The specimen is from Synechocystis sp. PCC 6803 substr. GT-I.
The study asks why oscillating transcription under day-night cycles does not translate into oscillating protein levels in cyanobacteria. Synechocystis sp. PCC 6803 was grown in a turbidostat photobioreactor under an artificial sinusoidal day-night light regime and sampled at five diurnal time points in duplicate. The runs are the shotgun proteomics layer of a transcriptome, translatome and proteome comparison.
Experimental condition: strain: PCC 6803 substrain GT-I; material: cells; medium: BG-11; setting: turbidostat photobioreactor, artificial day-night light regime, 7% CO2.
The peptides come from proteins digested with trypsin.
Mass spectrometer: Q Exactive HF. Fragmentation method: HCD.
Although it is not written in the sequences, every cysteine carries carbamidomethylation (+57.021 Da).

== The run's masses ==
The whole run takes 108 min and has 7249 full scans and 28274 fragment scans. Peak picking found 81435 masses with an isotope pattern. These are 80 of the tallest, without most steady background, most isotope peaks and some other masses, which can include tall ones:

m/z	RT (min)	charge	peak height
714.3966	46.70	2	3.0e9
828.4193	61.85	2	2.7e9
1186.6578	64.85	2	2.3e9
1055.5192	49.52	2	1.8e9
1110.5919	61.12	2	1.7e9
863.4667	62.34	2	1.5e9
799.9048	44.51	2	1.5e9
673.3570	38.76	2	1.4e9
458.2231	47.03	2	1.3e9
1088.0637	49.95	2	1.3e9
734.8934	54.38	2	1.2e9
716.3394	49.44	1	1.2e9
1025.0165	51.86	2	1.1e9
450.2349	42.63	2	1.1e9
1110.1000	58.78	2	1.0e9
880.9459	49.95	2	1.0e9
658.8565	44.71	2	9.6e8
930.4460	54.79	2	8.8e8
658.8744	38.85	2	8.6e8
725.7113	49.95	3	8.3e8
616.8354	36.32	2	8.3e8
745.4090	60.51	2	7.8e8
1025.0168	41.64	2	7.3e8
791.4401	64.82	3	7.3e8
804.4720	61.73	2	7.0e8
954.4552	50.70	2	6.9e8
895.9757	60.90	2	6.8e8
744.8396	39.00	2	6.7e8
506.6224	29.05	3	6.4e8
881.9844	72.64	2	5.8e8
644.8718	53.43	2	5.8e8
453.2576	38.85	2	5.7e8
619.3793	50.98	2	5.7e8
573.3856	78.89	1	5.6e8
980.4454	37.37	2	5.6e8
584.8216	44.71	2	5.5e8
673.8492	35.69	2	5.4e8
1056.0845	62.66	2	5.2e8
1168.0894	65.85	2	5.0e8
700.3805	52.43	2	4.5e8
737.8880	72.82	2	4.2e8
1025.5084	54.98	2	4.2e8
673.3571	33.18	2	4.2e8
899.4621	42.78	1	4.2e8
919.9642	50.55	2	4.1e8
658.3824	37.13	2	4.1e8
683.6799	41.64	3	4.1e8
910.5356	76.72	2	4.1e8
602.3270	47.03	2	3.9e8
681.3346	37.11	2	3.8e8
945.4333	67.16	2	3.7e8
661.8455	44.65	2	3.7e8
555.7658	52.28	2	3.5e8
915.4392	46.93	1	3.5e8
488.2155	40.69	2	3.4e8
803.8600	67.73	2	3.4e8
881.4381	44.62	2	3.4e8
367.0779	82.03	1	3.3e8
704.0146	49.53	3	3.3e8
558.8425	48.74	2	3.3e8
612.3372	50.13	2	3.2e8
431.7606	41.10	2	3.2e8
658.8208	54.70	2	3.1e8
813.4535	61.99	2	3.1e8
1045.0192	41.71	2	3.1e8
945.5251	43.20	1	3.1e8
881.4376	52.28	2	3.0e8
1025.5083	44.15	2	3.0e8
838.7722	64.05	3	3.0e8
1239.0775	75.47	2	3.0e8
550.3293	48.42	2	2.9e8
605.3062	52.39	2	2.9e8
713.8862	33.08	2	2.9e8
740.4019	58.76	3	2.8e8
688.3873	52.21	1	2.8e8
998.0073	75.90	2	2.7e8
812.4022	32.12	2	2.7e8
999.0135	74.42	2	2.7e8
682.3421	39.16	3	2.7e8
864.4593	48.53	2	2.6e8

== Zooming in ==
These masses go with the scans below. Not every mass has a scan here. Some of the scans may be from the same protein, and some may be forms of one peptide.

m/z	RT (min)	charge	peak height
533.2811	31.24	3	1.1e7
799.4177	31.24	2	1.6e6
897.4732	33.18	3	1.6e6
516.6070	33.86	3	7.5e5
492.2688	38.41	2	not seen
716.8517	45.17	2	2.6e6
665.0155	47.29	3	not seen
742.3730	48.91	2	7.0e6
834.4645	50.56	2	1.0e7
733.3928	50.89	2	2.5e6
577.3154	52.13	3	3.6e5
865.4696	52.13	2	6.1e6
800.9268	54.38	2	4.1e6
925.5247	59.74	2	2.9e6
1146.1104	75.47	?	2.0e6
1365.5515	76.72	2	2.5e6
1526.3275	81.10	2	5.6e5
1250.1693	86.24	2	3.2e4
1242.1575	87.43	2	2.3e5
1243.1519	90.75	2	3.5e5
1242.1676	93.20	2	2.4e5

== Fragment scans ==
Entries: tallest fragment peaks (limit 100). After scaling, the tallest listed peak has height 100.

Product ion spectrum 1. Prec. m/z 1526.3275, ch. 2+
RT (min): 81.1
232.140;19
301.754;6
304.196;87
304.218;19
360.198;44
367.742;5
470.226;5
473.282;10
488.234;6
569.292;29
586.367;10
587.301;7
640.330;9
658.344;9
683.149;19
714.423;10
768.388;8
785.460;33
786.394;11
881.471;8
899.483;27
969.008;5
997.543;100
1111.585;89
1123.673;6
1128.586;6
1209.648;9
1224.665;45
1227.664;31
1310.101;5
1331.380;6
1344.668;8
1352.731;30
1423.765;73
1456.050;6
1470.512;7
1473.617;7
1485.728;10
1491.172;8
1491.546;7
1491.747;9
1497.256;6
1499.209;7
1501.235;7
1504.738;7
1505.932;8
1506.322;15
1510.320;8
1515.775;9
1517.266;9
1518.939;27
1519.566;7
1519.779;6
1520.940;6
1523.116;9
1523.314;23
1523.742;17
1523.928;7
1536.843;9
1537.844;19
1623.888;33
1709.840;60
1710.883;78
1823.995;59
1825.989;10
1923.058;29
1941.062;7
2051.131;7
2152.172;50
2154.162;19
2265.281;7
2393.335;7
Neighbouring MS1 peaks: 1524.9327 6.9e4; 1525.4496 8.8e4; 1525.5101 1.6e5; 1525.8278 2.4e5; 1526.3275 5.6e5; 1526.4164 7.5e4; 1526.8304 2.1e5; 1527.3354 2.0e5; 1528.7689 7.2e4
Peaks accounted for: 232.140 -> y2; 360.198 -> y3; 473.282 -> y4; 586.367 -> y5; 714.423 -> y6; 785.460 -> y7; 997.543 -> y9; 1111.585 -> y10; 1224.665 -> y11; 1352.731 -> y12; 1423.765 -> y13; 1536.843 -> y14; 1623.888 -> y15; 1823.995 -> y17; 1923.058 -> y18; 2051.131 -> y19; 2152.172 -> y20; 2265.281 -> y21; 2393.335 -> y22; 488.234 -> b5; 587.301 -> b6; 658.344 -> b7; 786.394 -> b8; 899.483 -> b9; 1128.586 -> b11; 1227.664 -> b12; 470.226 -> b5-H2O; 569.292 -> b6-H2O; 640.330 -> b7-H2O; 768.388 -> b8-H2O; 881.471 -> b9-H2O; 1209.648 -> b12-H2O; 1537.844 -> y14+i
Shortlist:
* TDVATVAQITQVLSSIAQLNPDAQIIQGR isolated at M+1	0.99

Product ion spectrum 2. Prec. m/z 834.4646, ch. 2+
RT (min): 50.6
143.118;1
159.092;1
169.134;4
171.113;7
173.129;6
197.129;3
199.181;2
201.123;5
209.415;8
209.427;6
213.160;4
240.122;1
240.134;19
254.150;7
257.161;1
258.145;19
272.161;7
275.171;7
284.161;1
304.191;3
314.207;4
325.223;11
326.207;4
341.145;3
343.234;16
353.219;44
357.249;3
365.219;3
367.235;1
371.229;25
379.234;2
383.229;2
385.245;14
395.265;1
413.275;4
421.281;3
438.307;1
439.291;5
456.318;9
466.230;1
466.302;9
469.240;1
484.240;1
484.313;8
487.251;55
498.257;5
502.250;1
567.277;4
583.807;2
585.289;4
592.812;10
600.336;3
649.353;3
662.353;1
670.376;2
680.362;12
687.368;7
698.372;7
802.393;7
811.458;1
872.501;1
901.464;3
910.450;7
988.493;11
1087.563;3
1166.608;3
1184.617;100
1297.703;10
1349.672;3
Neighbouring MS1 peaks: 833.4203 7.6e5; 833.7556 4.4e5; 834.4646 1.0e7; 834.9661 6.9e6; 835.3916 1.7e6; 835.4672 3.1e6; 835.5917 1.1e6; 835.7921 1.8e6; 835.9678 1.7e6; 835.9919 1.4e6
Peaks accounted for: 275.171 -> y2; 487.251 -> y4; 600.336 -> y5; 687.368 -> y6; 802.393 -> y7; 901.464 -> y8; 988.493 -> y9; 1087.563 -> y10; 1184.617 -> y11; 592.812 -> y11²⁺; 1297.703 -> y12; 649.353 -> y12²⁺; 171.113 -> b2; 258.145 -> b3; 371.229 -> b4; 484.313 -> b5; 257.161 -> y2-H2O; 469.240 -> y4-H2O; 1166.608 -> y11-H2O; 583.807 -> y11-H2O²⁺; 240.134 -> b3-H2O; 353.219 -> b4-H2O; 466.302 -> b5-H2O; 143.118 -> a2; 343.234 -> a4; 456.318 -> a5; 169.134 -> int PV-CO; 173.129 -> int SI-CO; 197.129 -> int PV; 201.123 -> int SI; 254.150 -> int ASI-H2O; 272.161 -> int ASI; 284.161 -> int PVS; 314.207 -> int SII; 341.145 -> int PDQ; 383.229 -> int PVSV; 385.245 -> int ASII; 498.257 -> int PVSVD; 585.289 -> int PVSVDS
Shortlist:
* VASIIPVSVDSIPDQK	0.99

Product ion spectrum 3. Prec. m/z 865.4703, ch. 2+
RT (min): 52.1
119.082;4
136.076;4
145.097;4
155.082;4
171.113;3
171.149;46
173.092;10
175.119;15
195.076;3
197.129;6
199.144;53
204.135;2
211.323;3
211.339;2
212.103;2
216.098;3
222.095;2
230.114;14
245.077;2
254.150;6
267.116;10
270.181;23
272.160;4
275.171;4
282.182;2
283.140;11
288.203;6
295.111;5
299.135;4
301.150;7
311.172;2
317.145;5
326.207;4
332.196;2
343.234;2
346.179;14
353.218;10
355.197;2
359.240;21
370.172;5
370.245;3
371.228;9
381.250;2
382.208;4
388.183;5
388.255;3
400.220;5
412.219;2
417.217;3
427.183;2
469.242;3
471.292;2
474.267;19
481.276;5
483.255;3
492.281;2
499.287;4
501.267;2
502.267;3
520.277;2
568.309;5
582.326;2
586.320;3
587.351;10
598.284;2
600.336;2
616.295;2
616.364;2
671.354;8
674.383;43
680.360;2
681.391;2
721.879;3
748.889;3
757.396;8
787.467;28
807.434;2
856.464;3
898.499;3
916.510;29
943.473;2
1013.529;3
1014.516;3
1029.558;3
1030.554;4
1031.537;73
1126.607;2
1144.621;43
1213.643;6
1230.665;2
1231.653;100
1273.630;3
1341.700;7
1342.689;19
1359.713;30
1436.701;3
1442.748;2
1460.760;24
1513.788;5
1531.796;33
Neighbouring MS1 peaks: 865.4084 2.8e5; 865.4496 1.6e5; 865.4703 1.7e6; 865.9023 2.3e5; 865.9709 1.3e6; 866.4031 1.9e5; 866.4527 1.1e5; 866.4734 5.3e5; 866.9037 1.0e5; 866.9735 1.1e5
Peaks accounted for: 175.119 -> y1; 288.203 -> y2; 359.240 -> y3; 474.267 -> y4; 587.351 -> y5; 674.383 -> y6; 787.467 -> y7; 916.510 -> y8; 1031.537 -> y9; 1144.621 -> y10; 1231.653 -> y11; 1359.713 -> y12; 680.360 -> y12²⁺; 1460.760 -> y13; 1531.796 -> y14; 199.144 -> b2; 270.181 -> b3; 371.228 -> b4; 499.287 -> b5; 586.320 -> b6; 943.473 -> b9; 1442.748 -> b14; 898.499 -> y8-H2O; 1013.529 -> y9-H2O; 1014.516 -> y9-NH3; 1126.607 -> y10-H2O; 1213.643 -> y11-H2O; 1341.700 -> y12-H2O; 1342.689 -> y12-NH3; 671.354 -> y12-H2O²⁺; 721.879 -> y13-H2O²⁺; 1513.788 -> y14-H2O; 757.396 -> y14-H2O²⁺; 353.218 -> b4-H2O; 481.276 -> b5-H2O; 568.309 -> b6-H2O; 681.391 -> b7-H2O; 171.149 -> a2; 343.234 -> a4; 471.292 -> a5; 856.464 -> p-H2O²⁺; 145.097 -> int AT-CO; 155.082 -> int AT-H2O; 171.113 -> int VA; 173.092 -> int AT; 212.103 -> int TQ-H2O; 216.098 -> int QS; 230.114 -> int TQ; 245.077 -> int DE; 254.150 -> int VAT-H2O; 272.160 -> int VAT; 283.140 -> int ATQ-H2O; 299.135 -> int TQS-H2O; 301.150 -> int ATQ; 317.145 -> int TQS; 388.183 -> int ATQS; 400.220 -> int VATQ
Shortlist:
* VVATQSLDELSIN[Deamidated]AIR	0.99

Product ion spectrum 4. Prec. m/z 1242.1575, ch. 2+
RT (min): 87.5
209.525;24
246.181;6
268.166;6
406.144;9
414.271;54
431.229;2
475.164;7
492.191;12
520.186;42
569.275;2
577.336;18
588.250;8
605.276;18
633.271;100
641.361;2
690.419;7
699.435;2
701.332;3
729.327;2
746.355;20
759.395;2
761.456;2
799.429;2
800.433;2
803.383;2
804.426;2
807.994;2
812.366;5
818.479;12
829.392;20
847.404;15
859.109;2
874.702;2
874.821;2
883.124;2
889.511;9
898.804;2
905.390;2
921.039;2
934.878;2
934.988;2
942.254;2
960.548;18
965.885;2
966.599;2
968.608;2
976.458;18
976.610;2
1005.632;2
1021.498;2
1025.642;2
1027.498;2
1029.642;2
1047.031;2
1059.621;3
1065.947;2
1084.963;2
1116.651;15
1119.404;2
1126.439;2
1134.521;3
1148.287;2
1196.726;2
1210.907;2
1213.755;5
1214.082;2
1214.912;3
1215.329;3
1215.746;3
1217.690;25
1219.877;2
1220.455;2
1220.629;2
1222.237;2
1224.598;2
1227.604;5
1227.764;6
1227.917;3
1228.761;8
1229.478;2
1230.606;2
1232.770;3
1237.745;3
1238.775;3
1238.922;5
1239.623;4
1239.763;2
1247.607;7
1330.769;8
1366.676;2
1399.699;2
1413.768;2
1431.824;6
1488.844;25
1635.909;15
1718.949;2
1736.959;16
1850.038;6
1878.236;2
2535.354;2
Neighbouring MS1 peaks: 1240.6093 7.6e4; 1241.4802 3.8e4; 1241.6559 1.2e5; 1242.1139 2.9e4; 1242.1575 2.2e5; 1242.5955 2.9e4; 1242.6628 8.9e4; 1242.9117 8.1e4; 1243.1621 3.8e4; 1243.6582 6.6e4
Peaks accounted for: 246.181 -> y2; 414.271 -> y4; 577.336 -> y5; 690.419 -> y6; 761.456 -> y7; 818.479 -> y8; 889.511 -> y9; 960.548 -> y10; 1059.621 -> y11; 1116.651 -> y12; 1217.690 -> y13; 1330.769 -> y14; 1431.824 -> y15; 1488.844 -> y16; 1635.909 -> y17; 1736.959 -> y18; 1850.038 -> y19; 1718.949 -> y18-H2O; 268.166 -> int PAV; 431.229 -> int YPAV
Shortlist:
* QFMNLLTFGTITGVAAGALYPAVK	0.90

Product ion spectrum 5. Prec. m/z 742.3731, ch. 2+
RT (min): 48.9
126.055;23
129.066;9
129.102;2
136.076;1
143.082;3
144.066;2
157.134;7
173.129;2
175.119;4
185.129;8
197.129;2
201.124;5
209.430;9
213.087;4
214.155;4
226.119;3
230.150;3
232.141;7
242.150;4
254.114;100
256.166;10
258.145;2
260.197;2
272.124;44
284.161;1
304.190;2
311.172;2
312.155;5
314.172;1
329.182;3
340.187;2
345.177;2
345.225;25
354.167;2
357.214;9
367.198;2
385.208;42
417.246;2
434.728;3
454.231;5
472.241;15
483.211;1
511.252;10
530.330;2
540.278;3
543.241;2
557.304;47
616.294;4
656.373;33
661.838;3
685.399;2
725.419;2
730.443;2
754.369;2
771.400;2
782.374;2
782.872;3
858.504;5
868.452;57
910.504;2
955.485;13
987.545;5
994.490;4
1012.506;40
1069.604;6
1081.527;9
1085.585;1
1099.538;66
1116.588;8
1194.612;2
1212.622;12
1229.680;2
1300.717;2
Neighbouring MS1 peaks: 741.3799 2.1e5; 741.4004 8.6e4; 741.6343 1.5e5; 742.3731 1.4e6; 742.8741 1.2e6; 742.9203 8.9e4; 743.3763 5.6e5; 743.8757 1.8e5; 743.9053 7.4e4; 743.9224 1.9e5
Peaks accounted for: 175.119 -> y1; 232.141 -> y2; 345.225 -> y3; 557.304 -> y5; 656.373 -> y6; 771.400 -> y7; 868.452 -> y8; 434.728 -> y8²⁺; 955.485 -> y9; 1012.506 -> y10; 1099.538 -> y11; 1212.622 -> y12; 144.066 -> b1; 272.124 -> b2; 385.208 -> b3; 472.241 -> b4; 616.294 -> b6; 540.278 -> y5-NH3; 754.369 -> y7-NH3; 994.490 -> y10-H2O; 1081.527 -> y11-H2O; 1194.612 -> y12-H2O; 661.838 -> y13-H2O²⁺; 254.114 -> b2-H2O; 367.198 -> b3-H2O; 454.231 -> b4-H2O; 511.252 -> b5-H2O; 357.214 -> a3; 173.129 -> int IS-CO; 197.129 -> int VP; 201.124 -> int IS; 213.087 -> int PD; 214.155 -> int QI-CO; 242.150 -> int QI; 258.145 -> int ISG; 311.172 -> int QIS-H2O; 312.155 -> int PDV; 329.182 -> int QIS; 345.177 -> int ISGS
Shortlist:
* [Acetyl]-TQISGSPDVPDLGR	0.99

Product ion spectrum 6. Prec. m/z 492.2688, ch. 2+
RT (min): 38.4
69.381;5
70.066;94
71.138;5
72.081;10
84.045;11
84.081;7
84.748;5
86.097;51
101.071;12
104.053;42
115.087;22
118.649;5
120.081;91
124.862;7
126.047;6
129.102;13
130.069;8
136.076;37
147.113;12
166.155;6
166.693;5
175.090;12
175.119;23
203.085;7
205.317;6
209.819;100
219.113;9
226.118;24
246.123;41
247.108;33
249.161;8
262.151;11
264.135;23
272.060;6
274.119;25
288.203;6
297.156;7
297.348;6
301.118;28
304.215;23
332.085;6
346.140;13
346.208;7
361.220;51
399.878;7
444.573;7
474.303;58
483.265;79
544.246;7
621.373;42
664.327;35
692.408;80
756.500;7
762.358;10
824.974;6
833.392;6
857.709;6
Peaks accounted for: 175.119 -> y1; 262.151 -> y2; 361.220 -> y3; 474.303 -> y4; 621.373 -> y5; 692.408 -> y6; 274.119 -> b2-H2O; 346.140 -> b3-NH3; 101.071 -> a1; 264.135 -> a2; 483.265 -> p-H2O²⁺; 219.113 -> int AF; 72.081 -> immonium V; 84.045 -> immonium Q-NH3; 86.097 -> immonium L/I; 120.081 -> immonium F; 136.076 -> immonium Y
Shortlist:
* QYAFIVSR	0.99

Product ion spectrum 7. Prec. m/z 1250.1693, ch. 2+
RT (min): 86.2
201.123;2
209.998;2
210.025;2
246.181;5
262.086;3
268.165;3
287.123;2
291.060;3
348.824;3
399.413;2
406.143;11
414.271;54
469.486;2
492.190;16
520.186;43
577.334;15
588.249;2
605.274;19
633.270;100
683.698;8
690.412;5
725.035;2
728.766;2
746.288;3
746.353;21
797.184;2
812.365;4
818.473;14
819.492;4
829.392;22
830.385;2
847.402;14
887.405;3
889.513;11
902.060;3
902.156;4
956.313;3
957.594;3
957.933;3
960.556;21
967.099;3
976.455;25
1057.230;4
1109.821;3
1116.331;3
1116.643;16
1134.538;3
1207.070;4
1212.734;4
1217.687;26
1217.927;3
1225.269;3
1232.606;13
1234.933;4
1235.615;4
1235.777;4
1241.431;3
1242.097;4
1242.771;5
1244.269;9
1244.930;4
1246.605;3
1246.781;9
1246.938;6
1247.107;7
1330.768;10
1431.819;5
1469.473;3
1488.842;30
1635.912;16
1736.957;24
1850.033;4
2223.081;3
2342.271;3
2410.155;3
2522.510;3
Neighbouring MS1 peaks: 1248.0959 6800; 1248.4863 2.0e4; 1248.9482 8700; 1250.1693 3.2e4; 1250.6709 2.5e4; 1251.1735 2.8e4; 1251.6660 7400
Against scan 4, the neutral mass is about 16.02 Da heavier. The peaks in common include that scan's y12, y13, y14, y15, y16, y17, y18 and y19.
Peaks accounted for: 246.181 -> y2; 414.271 -> y4; 577.334 -> y5; 690.412 -> y6; 818.473 -> y8; 889.513 -> y9; 960.556 -> y10; 1116.643 -> y12; 1217.687 -> y13; 1330.768 -> y14; 1431.819 -> y15; 1488.842 -> y16; 1635.912 -> y17; 1736.957 -> y18; 1850.033 -> y19; 406.143 -> b3-NH3; 520.186 -> b4-NH3; 633.270 -> b5-NH3; 746.353 -> b6-NH3; 847.402 -> b7-NH3; 262.086 -> int M[Oxidation]N; 268.165 -> int PAV
Shortlist:
* QFM[Oxidation]NLLTFGTITGVAAGALYPAVK	0.99

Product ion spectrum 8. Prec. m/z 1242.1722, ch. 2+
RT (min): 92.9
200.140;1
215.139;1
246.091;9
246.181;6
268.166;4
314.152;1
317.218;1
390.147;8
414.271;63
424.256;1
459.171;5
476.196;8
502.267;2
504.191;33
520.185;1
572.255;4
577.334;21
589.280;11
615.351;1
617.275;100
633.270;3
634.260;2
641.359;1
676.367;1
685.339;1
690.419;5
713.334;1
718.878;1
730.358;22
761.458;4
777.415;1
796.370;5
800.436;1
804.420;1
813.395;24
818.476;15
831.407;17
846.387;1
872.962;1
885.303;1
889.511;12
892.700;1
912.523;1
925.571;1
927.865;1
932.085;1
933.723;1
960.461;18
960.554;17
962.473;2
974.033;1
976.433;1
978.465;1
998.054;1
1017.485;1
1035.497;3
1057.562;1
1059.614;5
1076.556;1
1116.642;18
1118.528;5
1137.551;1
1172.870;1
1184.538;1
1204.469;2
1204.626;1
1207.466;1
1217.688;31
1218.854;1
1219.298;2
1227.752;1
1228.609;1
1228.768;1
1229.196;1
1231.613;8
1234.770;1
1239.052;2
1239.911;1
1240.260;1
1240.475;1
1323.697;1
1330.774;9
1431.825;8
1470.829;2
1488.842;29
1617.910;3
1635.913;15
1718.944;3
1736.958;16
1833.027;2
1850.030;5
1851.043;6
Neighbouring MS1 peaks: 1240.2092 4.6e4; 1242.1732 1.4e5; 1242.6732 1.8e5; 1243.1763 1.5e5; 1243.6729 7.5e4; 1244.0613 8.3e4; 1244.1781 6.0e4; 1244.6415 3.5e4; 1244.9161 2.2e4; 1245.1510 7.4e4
The same precursor as scan 4, but 5 min later. Shared peaks include scan 4's y12, y13, y14, y15, y16, y17, y18 and y19.
Peaks accounted for: 246.181 -> y2; 317.218 -> y3; 414.271 -> y4; 577.334 -> y5; 690.419 -> y6; 761.458 -> y7; 818.476 -> y8; 889.511 -> y9; 960.554 -> y10; 1059.614 -> y11; 1116.642 -> y12; 1217.688 -> y13; 1330.774 -> y14; 1431.825 -> y15; 1488.842 -> y16; 1635.913 -> y17; 1736.958 -> y18; 1850.030 -> y19; 1470.829 -> y16-H2O; 1617.910 -> y17-H2O; 1718.944 -> y18-H2O; 1833.027 -> y19-NH3; 390.147 -> b3-NH3; 504.191 -> b4-NH3; 617.275 -> b5-NH3; 730.358 -> b6-NH3; 831.407 -> b7-NH3; 1035.497 -> b9-NH3; 215.139 -> int LT; 246.091 -> int MN; 268.166 -> int PAV; 1851.043 -> y19+i
Shortlist:
* QFMNLLTFGTITGVAAGALYPAVK	0.99

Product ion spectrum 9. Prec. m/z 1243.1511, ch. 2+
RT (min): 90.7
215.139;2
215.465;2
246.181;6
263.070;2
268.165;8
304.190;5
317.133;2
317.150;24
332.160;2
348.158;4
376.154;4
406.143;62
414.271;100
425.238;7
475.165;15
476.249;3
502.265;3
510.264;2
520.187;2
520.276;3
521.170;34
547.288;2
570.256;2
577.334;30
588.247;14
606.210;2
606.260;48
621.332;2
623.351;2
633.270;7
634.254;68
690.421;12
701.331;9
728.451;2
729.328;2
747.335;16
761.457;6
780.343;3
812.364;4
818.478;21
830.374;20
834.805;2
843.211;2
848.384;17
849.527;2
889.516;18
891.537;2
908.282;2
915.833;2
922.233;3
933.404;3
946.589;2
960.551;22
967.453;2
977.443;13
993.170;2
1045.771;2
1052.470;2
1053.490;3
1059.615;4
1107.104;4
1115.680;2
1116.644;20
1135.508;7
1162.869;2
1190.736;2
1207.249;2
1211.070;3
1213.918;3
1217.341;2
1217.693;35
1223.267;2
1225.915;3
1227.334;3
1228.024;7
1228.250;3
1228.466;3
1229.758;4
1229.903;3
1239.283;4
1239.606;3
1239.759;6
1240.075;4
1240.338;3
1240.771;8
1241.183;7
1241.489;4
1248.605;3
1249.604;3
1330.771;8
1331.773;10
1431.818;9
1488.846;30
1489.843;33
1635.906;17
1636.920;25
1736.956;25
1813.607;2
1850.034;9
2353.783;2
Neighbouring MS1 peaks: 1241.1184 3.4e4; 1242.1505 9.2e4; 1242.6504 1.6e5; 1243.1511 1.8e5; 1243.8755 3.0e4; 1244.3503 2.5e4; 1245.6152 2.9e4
Compared with scan 8, this peptide measures about 1.96 Da heavier. Recurring here: scan 8's y12, y13, y14, y15, y16, y17, y18 and y19.
Peaks accounted for: 246.181 -> y2; 414.271 -> y4; 577.334 -> y5; 690.421 -> y6; 761.457 -> y7; 818.478 -> y8; 889.516 -> y9; 960.551 -> y10; 1059.615 -> y11; 1116.644 -> y12; 1217.693 -> y13; 1330.771 -> y14; 1431.818 -> y15; 1488.846 -> y16; 1635.906 -> y17; 1736.956 -> y18; 1850.034 -> y19; 268.165 -> int PAV; 332.160 -> int YPA; 1331.773 -> y14+i; 1489.843 -> y16+i; 1636.920 -> y17+i
Shortlist:
* Q[Deamidated]FMN[Deamidated]LLTFGTITGVAAGALYPAVK	0.90

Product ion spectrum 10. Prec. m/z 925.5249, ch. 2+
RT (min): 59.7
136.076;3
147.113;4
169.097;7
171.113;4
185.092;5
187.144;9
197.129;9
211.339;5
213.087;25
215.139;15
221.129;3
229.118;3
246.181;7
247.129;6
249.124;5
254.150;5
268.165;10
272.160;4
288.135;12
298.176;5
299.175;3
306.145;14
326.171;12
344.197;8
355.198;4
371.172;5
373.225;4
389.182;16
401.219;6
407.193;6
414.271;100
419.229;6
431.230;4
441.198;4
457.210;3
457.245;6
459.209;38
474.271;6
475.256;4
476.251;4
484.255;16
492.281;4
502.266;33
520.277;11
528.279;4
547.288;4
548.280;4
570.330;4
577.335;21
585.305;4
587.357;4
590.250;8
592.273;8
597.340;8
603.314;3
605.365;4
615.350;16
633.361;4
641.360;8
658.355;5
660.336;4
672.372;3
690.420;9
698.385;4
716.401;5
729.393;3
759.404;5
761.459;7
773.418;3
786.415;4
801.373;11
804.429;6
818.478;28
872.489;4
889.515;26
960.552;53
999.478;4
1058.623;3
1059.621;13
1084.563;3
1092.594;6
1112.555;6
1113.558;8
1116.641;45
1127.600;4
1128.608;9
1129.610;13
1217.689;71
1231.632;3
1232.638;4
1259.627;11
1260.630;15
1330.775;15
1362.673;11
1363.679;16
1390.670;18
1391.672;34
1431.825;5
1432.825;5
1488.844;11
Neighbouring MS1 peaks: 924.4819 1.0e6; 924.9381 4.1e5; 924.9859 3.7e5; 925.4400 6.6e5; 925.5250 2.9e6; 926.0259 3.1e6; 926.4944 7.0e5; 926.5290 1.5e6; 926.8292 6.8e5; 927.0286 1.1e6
Relative to scan 4, this peptide measures about 633.27 Da lighter. Recurring here: scan 4's y9, y10, y11, y12, y13, y14, y15 and y16.
Peaks accounted for: 147.113 -> y1; 246.181 -> y2; 414.271 -> y4; 577.335 -> y5; 690.420 -> y6; 761.459 -> y7; 818.478 -> y8; 889.515 -> y9; 960.552 -> y10; 1059.621 -> y11; 1116.641 -> y12; 1217.689 -> y13; 1330.775 -> y14; 1431.825 -> y15; 1488.844 -> y16; 215.139 -> b2; 419.229 -> b4; 520.277 -> b5; 633.361 -> b6; 197.129 -> b2-H2O; 344.197 -> b3-H2O; 401.219 -> b4-H2O; 502.266 -> b5-H2O; 615.350 -> b6-H2O; 773.418 -> b8-H2O; 872.489 -> b9-H2O; 187.144 -> a2; 492.281 -> a5; 605.365 -> a6; 169.097 -> int PA; 171.113 -> int VA; 221.129 -> int TF-CO; 249.124 -> int TF; 254.150 -> int GTI-H2O; 268.165 -> int PAV; 272.160 -> int GTI; 288.135 -> int TFG-H2O; 306.145 -> int TFG; 407.193 -> int TFGT; 431.230 -> int YPAV; 136.076 -> immonium Y; 1432.825 -> y15+i
Shortlist:
* LTFGTITGVAAGALYPAVK	0.99

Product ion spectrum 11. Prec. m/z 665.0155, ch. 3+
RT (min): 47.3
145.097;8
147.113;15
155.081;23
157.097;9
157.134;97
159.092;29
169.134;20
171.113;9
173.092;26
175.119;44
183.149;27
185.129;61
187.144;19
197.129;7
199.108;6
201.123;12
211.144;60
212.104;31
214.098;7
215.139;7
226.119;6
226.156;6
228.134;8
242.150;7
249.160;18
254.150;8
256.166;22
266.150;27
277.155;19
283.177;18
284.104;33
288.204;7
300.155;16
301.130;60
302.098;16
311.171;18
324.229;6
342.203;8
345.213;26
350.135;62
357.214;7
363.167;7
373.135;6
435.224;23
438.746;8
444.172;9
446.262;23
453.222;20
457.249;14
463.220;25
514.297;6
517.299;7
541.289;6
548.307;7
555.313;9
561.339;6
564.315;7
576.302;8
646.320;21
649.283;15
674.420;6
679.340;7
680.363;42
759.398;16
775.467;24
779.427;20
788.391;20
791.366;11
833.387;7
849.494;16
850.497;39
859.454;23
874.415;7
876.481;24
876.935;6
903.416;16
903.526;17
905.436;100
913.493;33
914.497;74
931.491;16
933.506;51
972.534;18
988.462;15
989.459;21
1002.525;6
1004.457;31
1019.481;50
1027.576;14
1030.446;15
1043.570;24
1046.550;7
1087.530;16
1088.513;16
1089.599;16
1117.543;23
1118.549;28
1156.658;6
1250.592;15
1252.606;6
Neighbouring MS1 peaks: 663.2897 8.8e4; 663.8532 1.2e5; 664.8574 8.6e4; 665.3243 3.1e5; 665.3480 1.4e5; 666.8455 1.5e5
Peaks accounted for: 147.113 -> y1; 345.213 -> y3; 446.262 -> y4; 517.299 -> y5; 680.363 -> y6; 779.427 -> y7; 876.481 -> y8; 438.746 -> y8²⁺; 933.506 -> y9; 1089.599 -> y11; 185.129 -> b2; 256.166 -> b3; 859.454 -> y8-NH3; 157.134 -> a2; 254.150 -> int VGP; 300.155 -> int TPT; 311.171 -> int GVGP; 350.135 -> int ADY; 373.135 -> int EGAD; 435.224 -> int VYAT; 463.220 -> int ADYI
Shortlist:
* AIAEGADYIGVGPVYATPTK	0.99

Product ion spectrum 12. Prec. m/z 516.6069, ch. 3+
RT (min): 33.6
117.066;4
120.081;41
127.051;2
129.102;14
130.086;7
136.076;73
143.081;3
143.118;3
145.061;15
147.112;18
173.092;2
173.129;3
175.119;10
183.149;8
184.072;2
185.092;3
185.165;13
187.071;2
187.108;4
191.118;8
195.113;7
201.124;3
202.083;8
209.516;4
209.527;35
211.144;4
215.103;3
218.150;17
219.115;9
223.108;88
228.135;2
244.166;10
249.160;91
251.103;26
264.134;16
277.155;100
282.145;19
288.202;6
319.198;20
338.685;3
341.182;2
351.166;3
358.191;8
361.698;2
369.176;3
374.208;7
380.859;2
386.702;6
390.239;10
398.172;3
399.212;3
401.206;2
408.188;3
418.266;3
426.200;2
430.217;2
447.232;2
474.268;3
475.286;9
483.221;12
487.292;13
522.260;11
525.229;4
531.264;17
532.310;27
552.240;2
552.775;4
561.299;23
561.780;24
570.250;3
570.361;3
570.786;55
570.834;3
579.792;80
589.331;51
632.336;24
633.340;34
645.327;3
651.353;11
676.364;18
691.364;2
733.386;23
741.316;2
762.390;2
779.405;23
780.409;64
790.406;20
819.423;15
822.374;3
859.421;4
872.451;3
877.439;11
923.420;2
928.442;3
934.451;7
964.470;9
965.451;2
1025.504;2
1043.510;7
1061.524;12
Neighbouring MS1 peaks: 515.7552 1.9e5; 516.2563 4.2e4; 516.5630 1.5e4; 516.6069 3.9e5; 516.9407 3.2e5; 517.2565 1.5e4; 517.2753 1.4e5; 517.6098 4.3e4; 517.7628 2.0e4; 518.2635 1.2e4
Peaks accounted for: 147.112 -> y1; 218.150 -> y2; 319.198 -> y3; 418.266 -> y4; 475.286 -> y5; 532.310 -> y6; 589.331 -> y7; 676.364 -> y8; 338.685 -> y8²⁺; 733.386 -> y9; 790.406 -> y10; 877.439 -> y11; 964.470 -> y12; 1061.524 -> y13; 531.264 -> y13²⁺; 579.792 -> y14²⁺; 277.155 -> b2; 390.239 -> b3; 487.292 -> b4; 872.451 -> b9; 129.102 -> y1-H2O; 130.086 -> y1-NH3; 201.124 -> y2-NH3; 358.191 -> y9-H2O²⁺; 386.702 -> y10-H2O²⁺; 859.421 -> y11-H2O; 430.217 -> y11-H2O²⁺; 1043.510 -> y13-H2O; 522.260 -> y13-H2O²⁺; 570.786 -> y14-H2O²⁺; 249.160 -> a2; 117.066 -> int SG-CO; 127.051 -> int SG-H2O; 145.061 -> int SG; 173.092 -> int TA; 183.149 -> int IP-CO; 184.072 -> int SGG-H2O; 185.092 -> int PS; 195.113 -> int PP; 202.083 -> int SGG; 211.144 -> int IP; 264.134 -> int PPS-H2O; 282.145 -> int PPS; 369.176 -> int PPSS; 426.200 -> int PPSSG; 483.221 -> int PPSSGG; 136.076 -> immonium Y
Shortlist:
* YLIPPSSGGSGGGVTAK	0.99
Further peaks fit a co-eluting peptide: SYFASGELR [z=2] - 175.119 -> y1; 251.103 -> b2; 288.202 -> y2; 398.172 -> b3; 474.268 -> y4; 561.299 -> y5; 632.336 -> y6; 779.405 -> y7

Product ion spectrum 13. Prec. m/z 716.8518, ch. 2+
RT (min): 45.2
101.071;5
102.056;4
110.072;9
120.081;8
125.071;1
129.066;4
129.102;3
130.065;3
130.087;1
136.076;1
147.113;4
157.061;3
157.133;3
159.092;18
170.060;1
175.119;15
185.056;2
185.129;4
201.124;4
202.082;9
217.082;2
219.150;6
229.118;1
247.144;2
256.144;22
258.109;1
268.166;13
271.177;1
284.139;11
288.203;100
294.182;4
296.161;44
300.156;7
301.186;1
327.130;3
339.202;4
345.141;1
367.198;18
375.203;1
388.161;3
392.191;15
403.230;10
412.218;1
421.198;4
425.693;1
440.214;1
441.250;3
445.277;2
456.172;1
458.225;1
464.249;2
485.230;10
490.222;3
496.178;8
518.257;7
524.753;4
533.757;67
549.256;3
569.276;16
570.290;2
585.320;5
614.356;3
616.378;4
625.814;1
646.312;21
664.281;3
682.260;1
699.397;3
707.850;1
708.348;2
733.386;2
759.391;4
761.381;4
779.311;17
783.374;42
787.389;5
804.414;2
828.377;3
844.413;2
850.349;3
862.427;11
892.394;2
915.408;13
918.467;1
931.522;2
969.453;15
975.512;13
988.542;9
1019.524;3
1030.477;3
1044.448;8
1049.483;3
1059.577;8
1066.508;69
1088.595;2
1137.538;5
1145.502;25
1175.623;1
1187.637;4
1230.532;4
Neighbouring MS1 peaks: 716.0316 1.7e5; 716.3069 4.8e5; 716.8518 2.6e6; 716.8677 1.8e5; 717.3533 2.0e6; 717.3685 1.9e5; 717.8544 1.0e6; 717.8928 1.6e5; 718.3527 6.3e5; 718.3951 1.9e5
Peaks accounted for: 175.119 -> y1; 288.203 -> y2; 403.230 -> y3; 518.257 -> y4; 646.312 -> y5; 783.374 -> y6; 392.191 -> y6²⁺; 969.453 -> y7; 485.230 -> y7²⁺; 1066.508 -> y8; 533.757 -> y8²⁺; 1137.538 -> y9; 569.276 -> y9²⁺; 625.814 -> y10²⁺; 296.161 -> b3; 367.198 -> b4; 464.249 -> b5; 787.389 -> b7; 458.225 -> b8²⁺; 1030.477 -> b9; 1145.502 -> b10; 271.177 -> y2-NH3; 1049.483 -> y8-NH3; 524.753 -> y8-H2O²⁺; 268.166 -> a3; 339.202 -> a4; 759.391 -> a7; 707.850 -> p-H2O²⁺; 157.133 -> int AL-CO; 185.129 -> int AL; 201.124 -> int DL-CO; 229.118 -> int DL; 256.144 -> int PW-CO; 284.139 -> int PW; 421.198 -> int PWH; 496.178 -> int HQDD; 549.256 -> int PWHQ; 664.281 -> int PWHQD; 779.311 -> int PWHQDD; 101.071 -> immonium Q; 110.072 -> immonium H; 159.092 -> immonium W; 708.348 -> p-H2O²⁺+i
Shortlist:
* [Gln->pyro-Glu]-QALAPWHQDDLR	0.99
Further peaks fit a co-eluting peptide: SNWESEEEFFK [z=2] - 147.113 -> y1; 202.082 -> b2; 294.182 -> y2; 388.161 -> b3; 441.250 -> y3; 570.290 -> y4; 828.377 -> y6; 915.408 -> y7; 1044.448 -> y8; 1230.532 -> y9

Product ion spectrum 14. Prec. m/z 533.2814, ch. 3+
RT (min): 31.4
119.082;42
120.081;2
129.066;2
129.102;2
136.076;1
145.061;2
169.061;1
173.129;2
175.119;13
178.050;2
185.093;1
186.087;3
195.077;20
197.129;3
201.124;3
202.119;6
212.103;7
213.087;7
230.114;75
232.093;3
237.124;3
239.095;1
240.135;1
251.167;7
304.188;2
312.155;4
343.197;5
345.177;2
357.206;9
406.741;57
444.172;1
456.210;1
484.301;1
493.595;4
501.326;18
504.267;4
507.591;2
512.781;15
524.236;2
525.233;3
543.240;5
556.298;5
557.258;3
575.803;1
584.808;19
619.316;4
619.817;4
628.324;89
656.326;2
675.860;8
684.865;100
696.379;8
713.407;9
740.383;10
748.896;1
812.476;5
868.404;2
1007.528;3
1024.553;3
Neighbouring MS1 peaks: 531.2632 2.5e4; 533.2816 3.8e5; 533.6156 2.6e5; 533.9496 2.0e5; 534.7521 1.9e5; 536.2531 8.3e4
Peaks accounted for: 175.119 -> y1; 501.326 -> y4; 251.167 -> y4²⁺; 713.407 -> y6; 357.206 -> y6²⁺; 812.476 -> y7; 406.741 -> y7²⁺; 1024.553 -> y9; 512.781 -> y9²⁺; 556.298 -> y10²⁺; 584.808 -> y11²⁺; 628.324 -> y12²⁺; 684.865 -> y13²⁺; 748.896 -> y14²⁺; 230.114 -> b2; 343.197 -> b3; 484.301 -> y4-NH3; 696.379 -> y6-NH3; 1007.528 -> y9-NH3; 504.267 -> y9-NH3²⁺; 575.803 -> y11-H2O²⁺; 619.316 -> y12-H2O²⁺; 675.860 -> y13-H2O²⁺; 740.383 -> y14-NH3²⁺; 212.103 -> b2-H2O; 213.087 -> b2-NH3; 557.258 -> b6-NH3; 868.404 -> b9-NH3; 202.119 -> a2; 145.061 -> int SG; 173.129 -> int IS-CO; 185.093 -> int SP; 197.129 -> int VP; 201.124 -> int IS; 232.093 -> int SGS; 312.155 -> int PDV; 345.177 -> int ISGS; 524.236 -> int PDVPD; 619.817 -> y12-H2O²⁺+i
Shortlist:
* TQISGSPDVPDLGRR	0.99

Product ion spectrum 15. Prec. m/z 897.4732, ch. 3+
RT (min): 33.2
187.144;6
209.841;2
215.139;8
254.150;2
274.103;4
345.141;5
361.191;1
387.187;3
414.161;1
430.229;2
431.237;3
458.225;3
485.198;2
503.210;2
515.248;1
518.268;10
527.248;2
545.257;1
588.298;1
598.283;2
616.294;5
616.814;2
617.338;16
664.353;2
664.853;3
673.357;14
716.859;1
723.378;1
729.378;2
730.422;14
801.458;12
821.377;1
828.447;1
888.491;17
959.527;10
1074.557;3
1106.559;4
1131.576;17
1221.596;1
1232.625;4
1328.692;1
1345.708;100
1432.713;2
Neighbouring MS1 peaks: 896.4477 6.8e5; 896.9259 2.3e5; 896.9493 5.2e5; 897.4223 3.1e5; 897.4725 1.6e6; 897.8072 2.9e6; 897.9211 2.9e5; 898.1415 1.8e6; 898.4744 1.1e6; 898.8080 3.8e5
Peaks accounted for: none
Shortlist: not identified

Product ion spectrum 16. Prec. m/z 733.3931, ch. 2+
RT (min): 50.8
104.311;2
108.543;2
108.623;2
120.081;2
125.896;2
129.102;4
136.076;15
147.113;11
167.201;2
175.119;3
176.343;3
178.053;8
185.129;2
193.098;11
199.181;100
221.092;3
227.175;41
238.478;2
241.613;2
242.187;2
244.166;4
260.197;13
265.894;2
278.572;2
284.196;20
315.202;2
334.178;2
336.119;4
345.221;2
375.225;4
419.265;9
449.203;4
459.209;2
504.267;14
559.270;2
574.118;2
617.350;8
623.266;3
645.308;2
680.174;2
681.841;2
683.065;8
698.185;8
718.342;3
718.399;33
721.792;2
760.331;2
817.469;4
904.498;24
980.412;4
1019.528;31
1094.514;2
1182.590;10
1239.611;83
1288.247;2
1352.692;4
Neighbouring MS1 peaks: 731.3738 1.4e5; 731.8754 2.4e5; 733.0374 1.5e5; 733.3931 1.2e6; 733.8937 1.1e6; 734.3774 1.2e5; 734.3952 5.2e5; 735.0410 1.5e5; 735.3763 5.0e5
Peaks accounted for: 147.113 -> y1; 260.197 -> y2; 375.225 -> y3; 504.267 -> y4; 617.350 -> y5; 718.399 -> y6; 817.469 -> y7; 904.498 -> y8; 1019.528 -> y9; 1182.590 -> y10; 1239.611 -> y11; 1352.692 -> y12; 227.175 -> b2; 284.196 -> b3; 129.102 -> y1-H2O; 242.187 -> y2-H2O; 199.181 -> a2; 193.098 -> int GY-CO; 221.092 -> int GY; 334.178 -> int LGY; 336.119 -> int GYD; 449.203 -> int LGYD; 459.209 -> int TIED; 136.076 -> immonium Y
Shortlist:
* LLGYDSVTIEDIK	0.99

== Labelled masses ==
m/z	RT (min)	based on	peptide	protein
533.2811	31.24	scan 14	TQISGSPDVPDLGRR	petC2
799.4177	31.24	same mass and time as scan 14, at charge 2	TQISGSPDVPDLGRR	petC2
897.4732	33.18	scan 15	no label	-
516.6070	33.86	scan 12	YLIPPSSGGSGGGVTAK	petC2
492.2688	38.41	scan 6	QYAFIVSR	slr1796
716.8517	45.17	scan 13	[Gln->pyro-Glu]-QALAPWHQDDLR	thiE
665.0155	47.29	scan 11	AIAEGADYIGVGPVYATPTK	thiE
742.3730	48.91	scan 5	[Acetyl]-TQISGSPDVPDLGR	petC2
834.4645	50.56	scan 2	VASIIPVSVDSIPDQK	slr1796
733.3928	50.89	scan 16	LLGYDSVTIEDIK	tktA
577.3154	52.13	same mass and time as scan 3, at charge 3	VVATQSLDELSIN[Deamidated]AIR	tktA
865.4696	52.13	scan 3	VVATQSLDELSIN[Deamidated]AIR	tktA
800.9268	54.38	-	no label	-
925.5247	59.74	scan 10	LTFGTITGVAAGALYPAVK	petC2
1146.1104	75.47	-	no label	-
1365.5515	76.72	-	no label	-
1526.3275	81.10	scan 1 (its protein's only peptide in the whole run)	TDVATVAQITQVLSSIAQLNPDAQIIQGR isolated at M+1	Sll0572 protein (P74734) (rests on one peptide)
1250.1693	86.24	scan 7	QFM[Oxidation]NLLTFGTITGVAAGALYPAVK	petC2
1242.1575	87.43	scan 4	QFMNLLTFGTITGVAAGALYPAVK	petC2
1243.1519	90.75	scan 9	Q[Deamidated]FMN[Deamidated]LLTFGTITGVAAGALYPAVK	petC2
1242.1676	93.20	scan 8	QFMNLLTFGTITGVAAGALYPAVK	petC2

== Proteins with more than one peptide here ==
- Scans 2 and 6: 2 peptides of Thylakoid membrane protein slr1796 (slr1796, P72804). These scans cover residues 98-105 and 113-128 of its 201 residues.
- Scans 3 and 16: 2 peptides of Transketolase (tktA, P73282). These scans cover residues 2-17 and 82-94 of its 670 residues.
- Scans 4, 5, 7, 8, 9, 10, 12 and 14: 5 peptides of Cytochrome b6-f complex iron-sulfur subunit 2 (petC2, P26290). These scans cover residues 2-57 of its 180 residues.
- Scans 11 and 13: 2 peptides of Thiamine-phosphate synthase (thiE, P72965). These scans cover residues 49-60 and 252-271 of its 343 residues.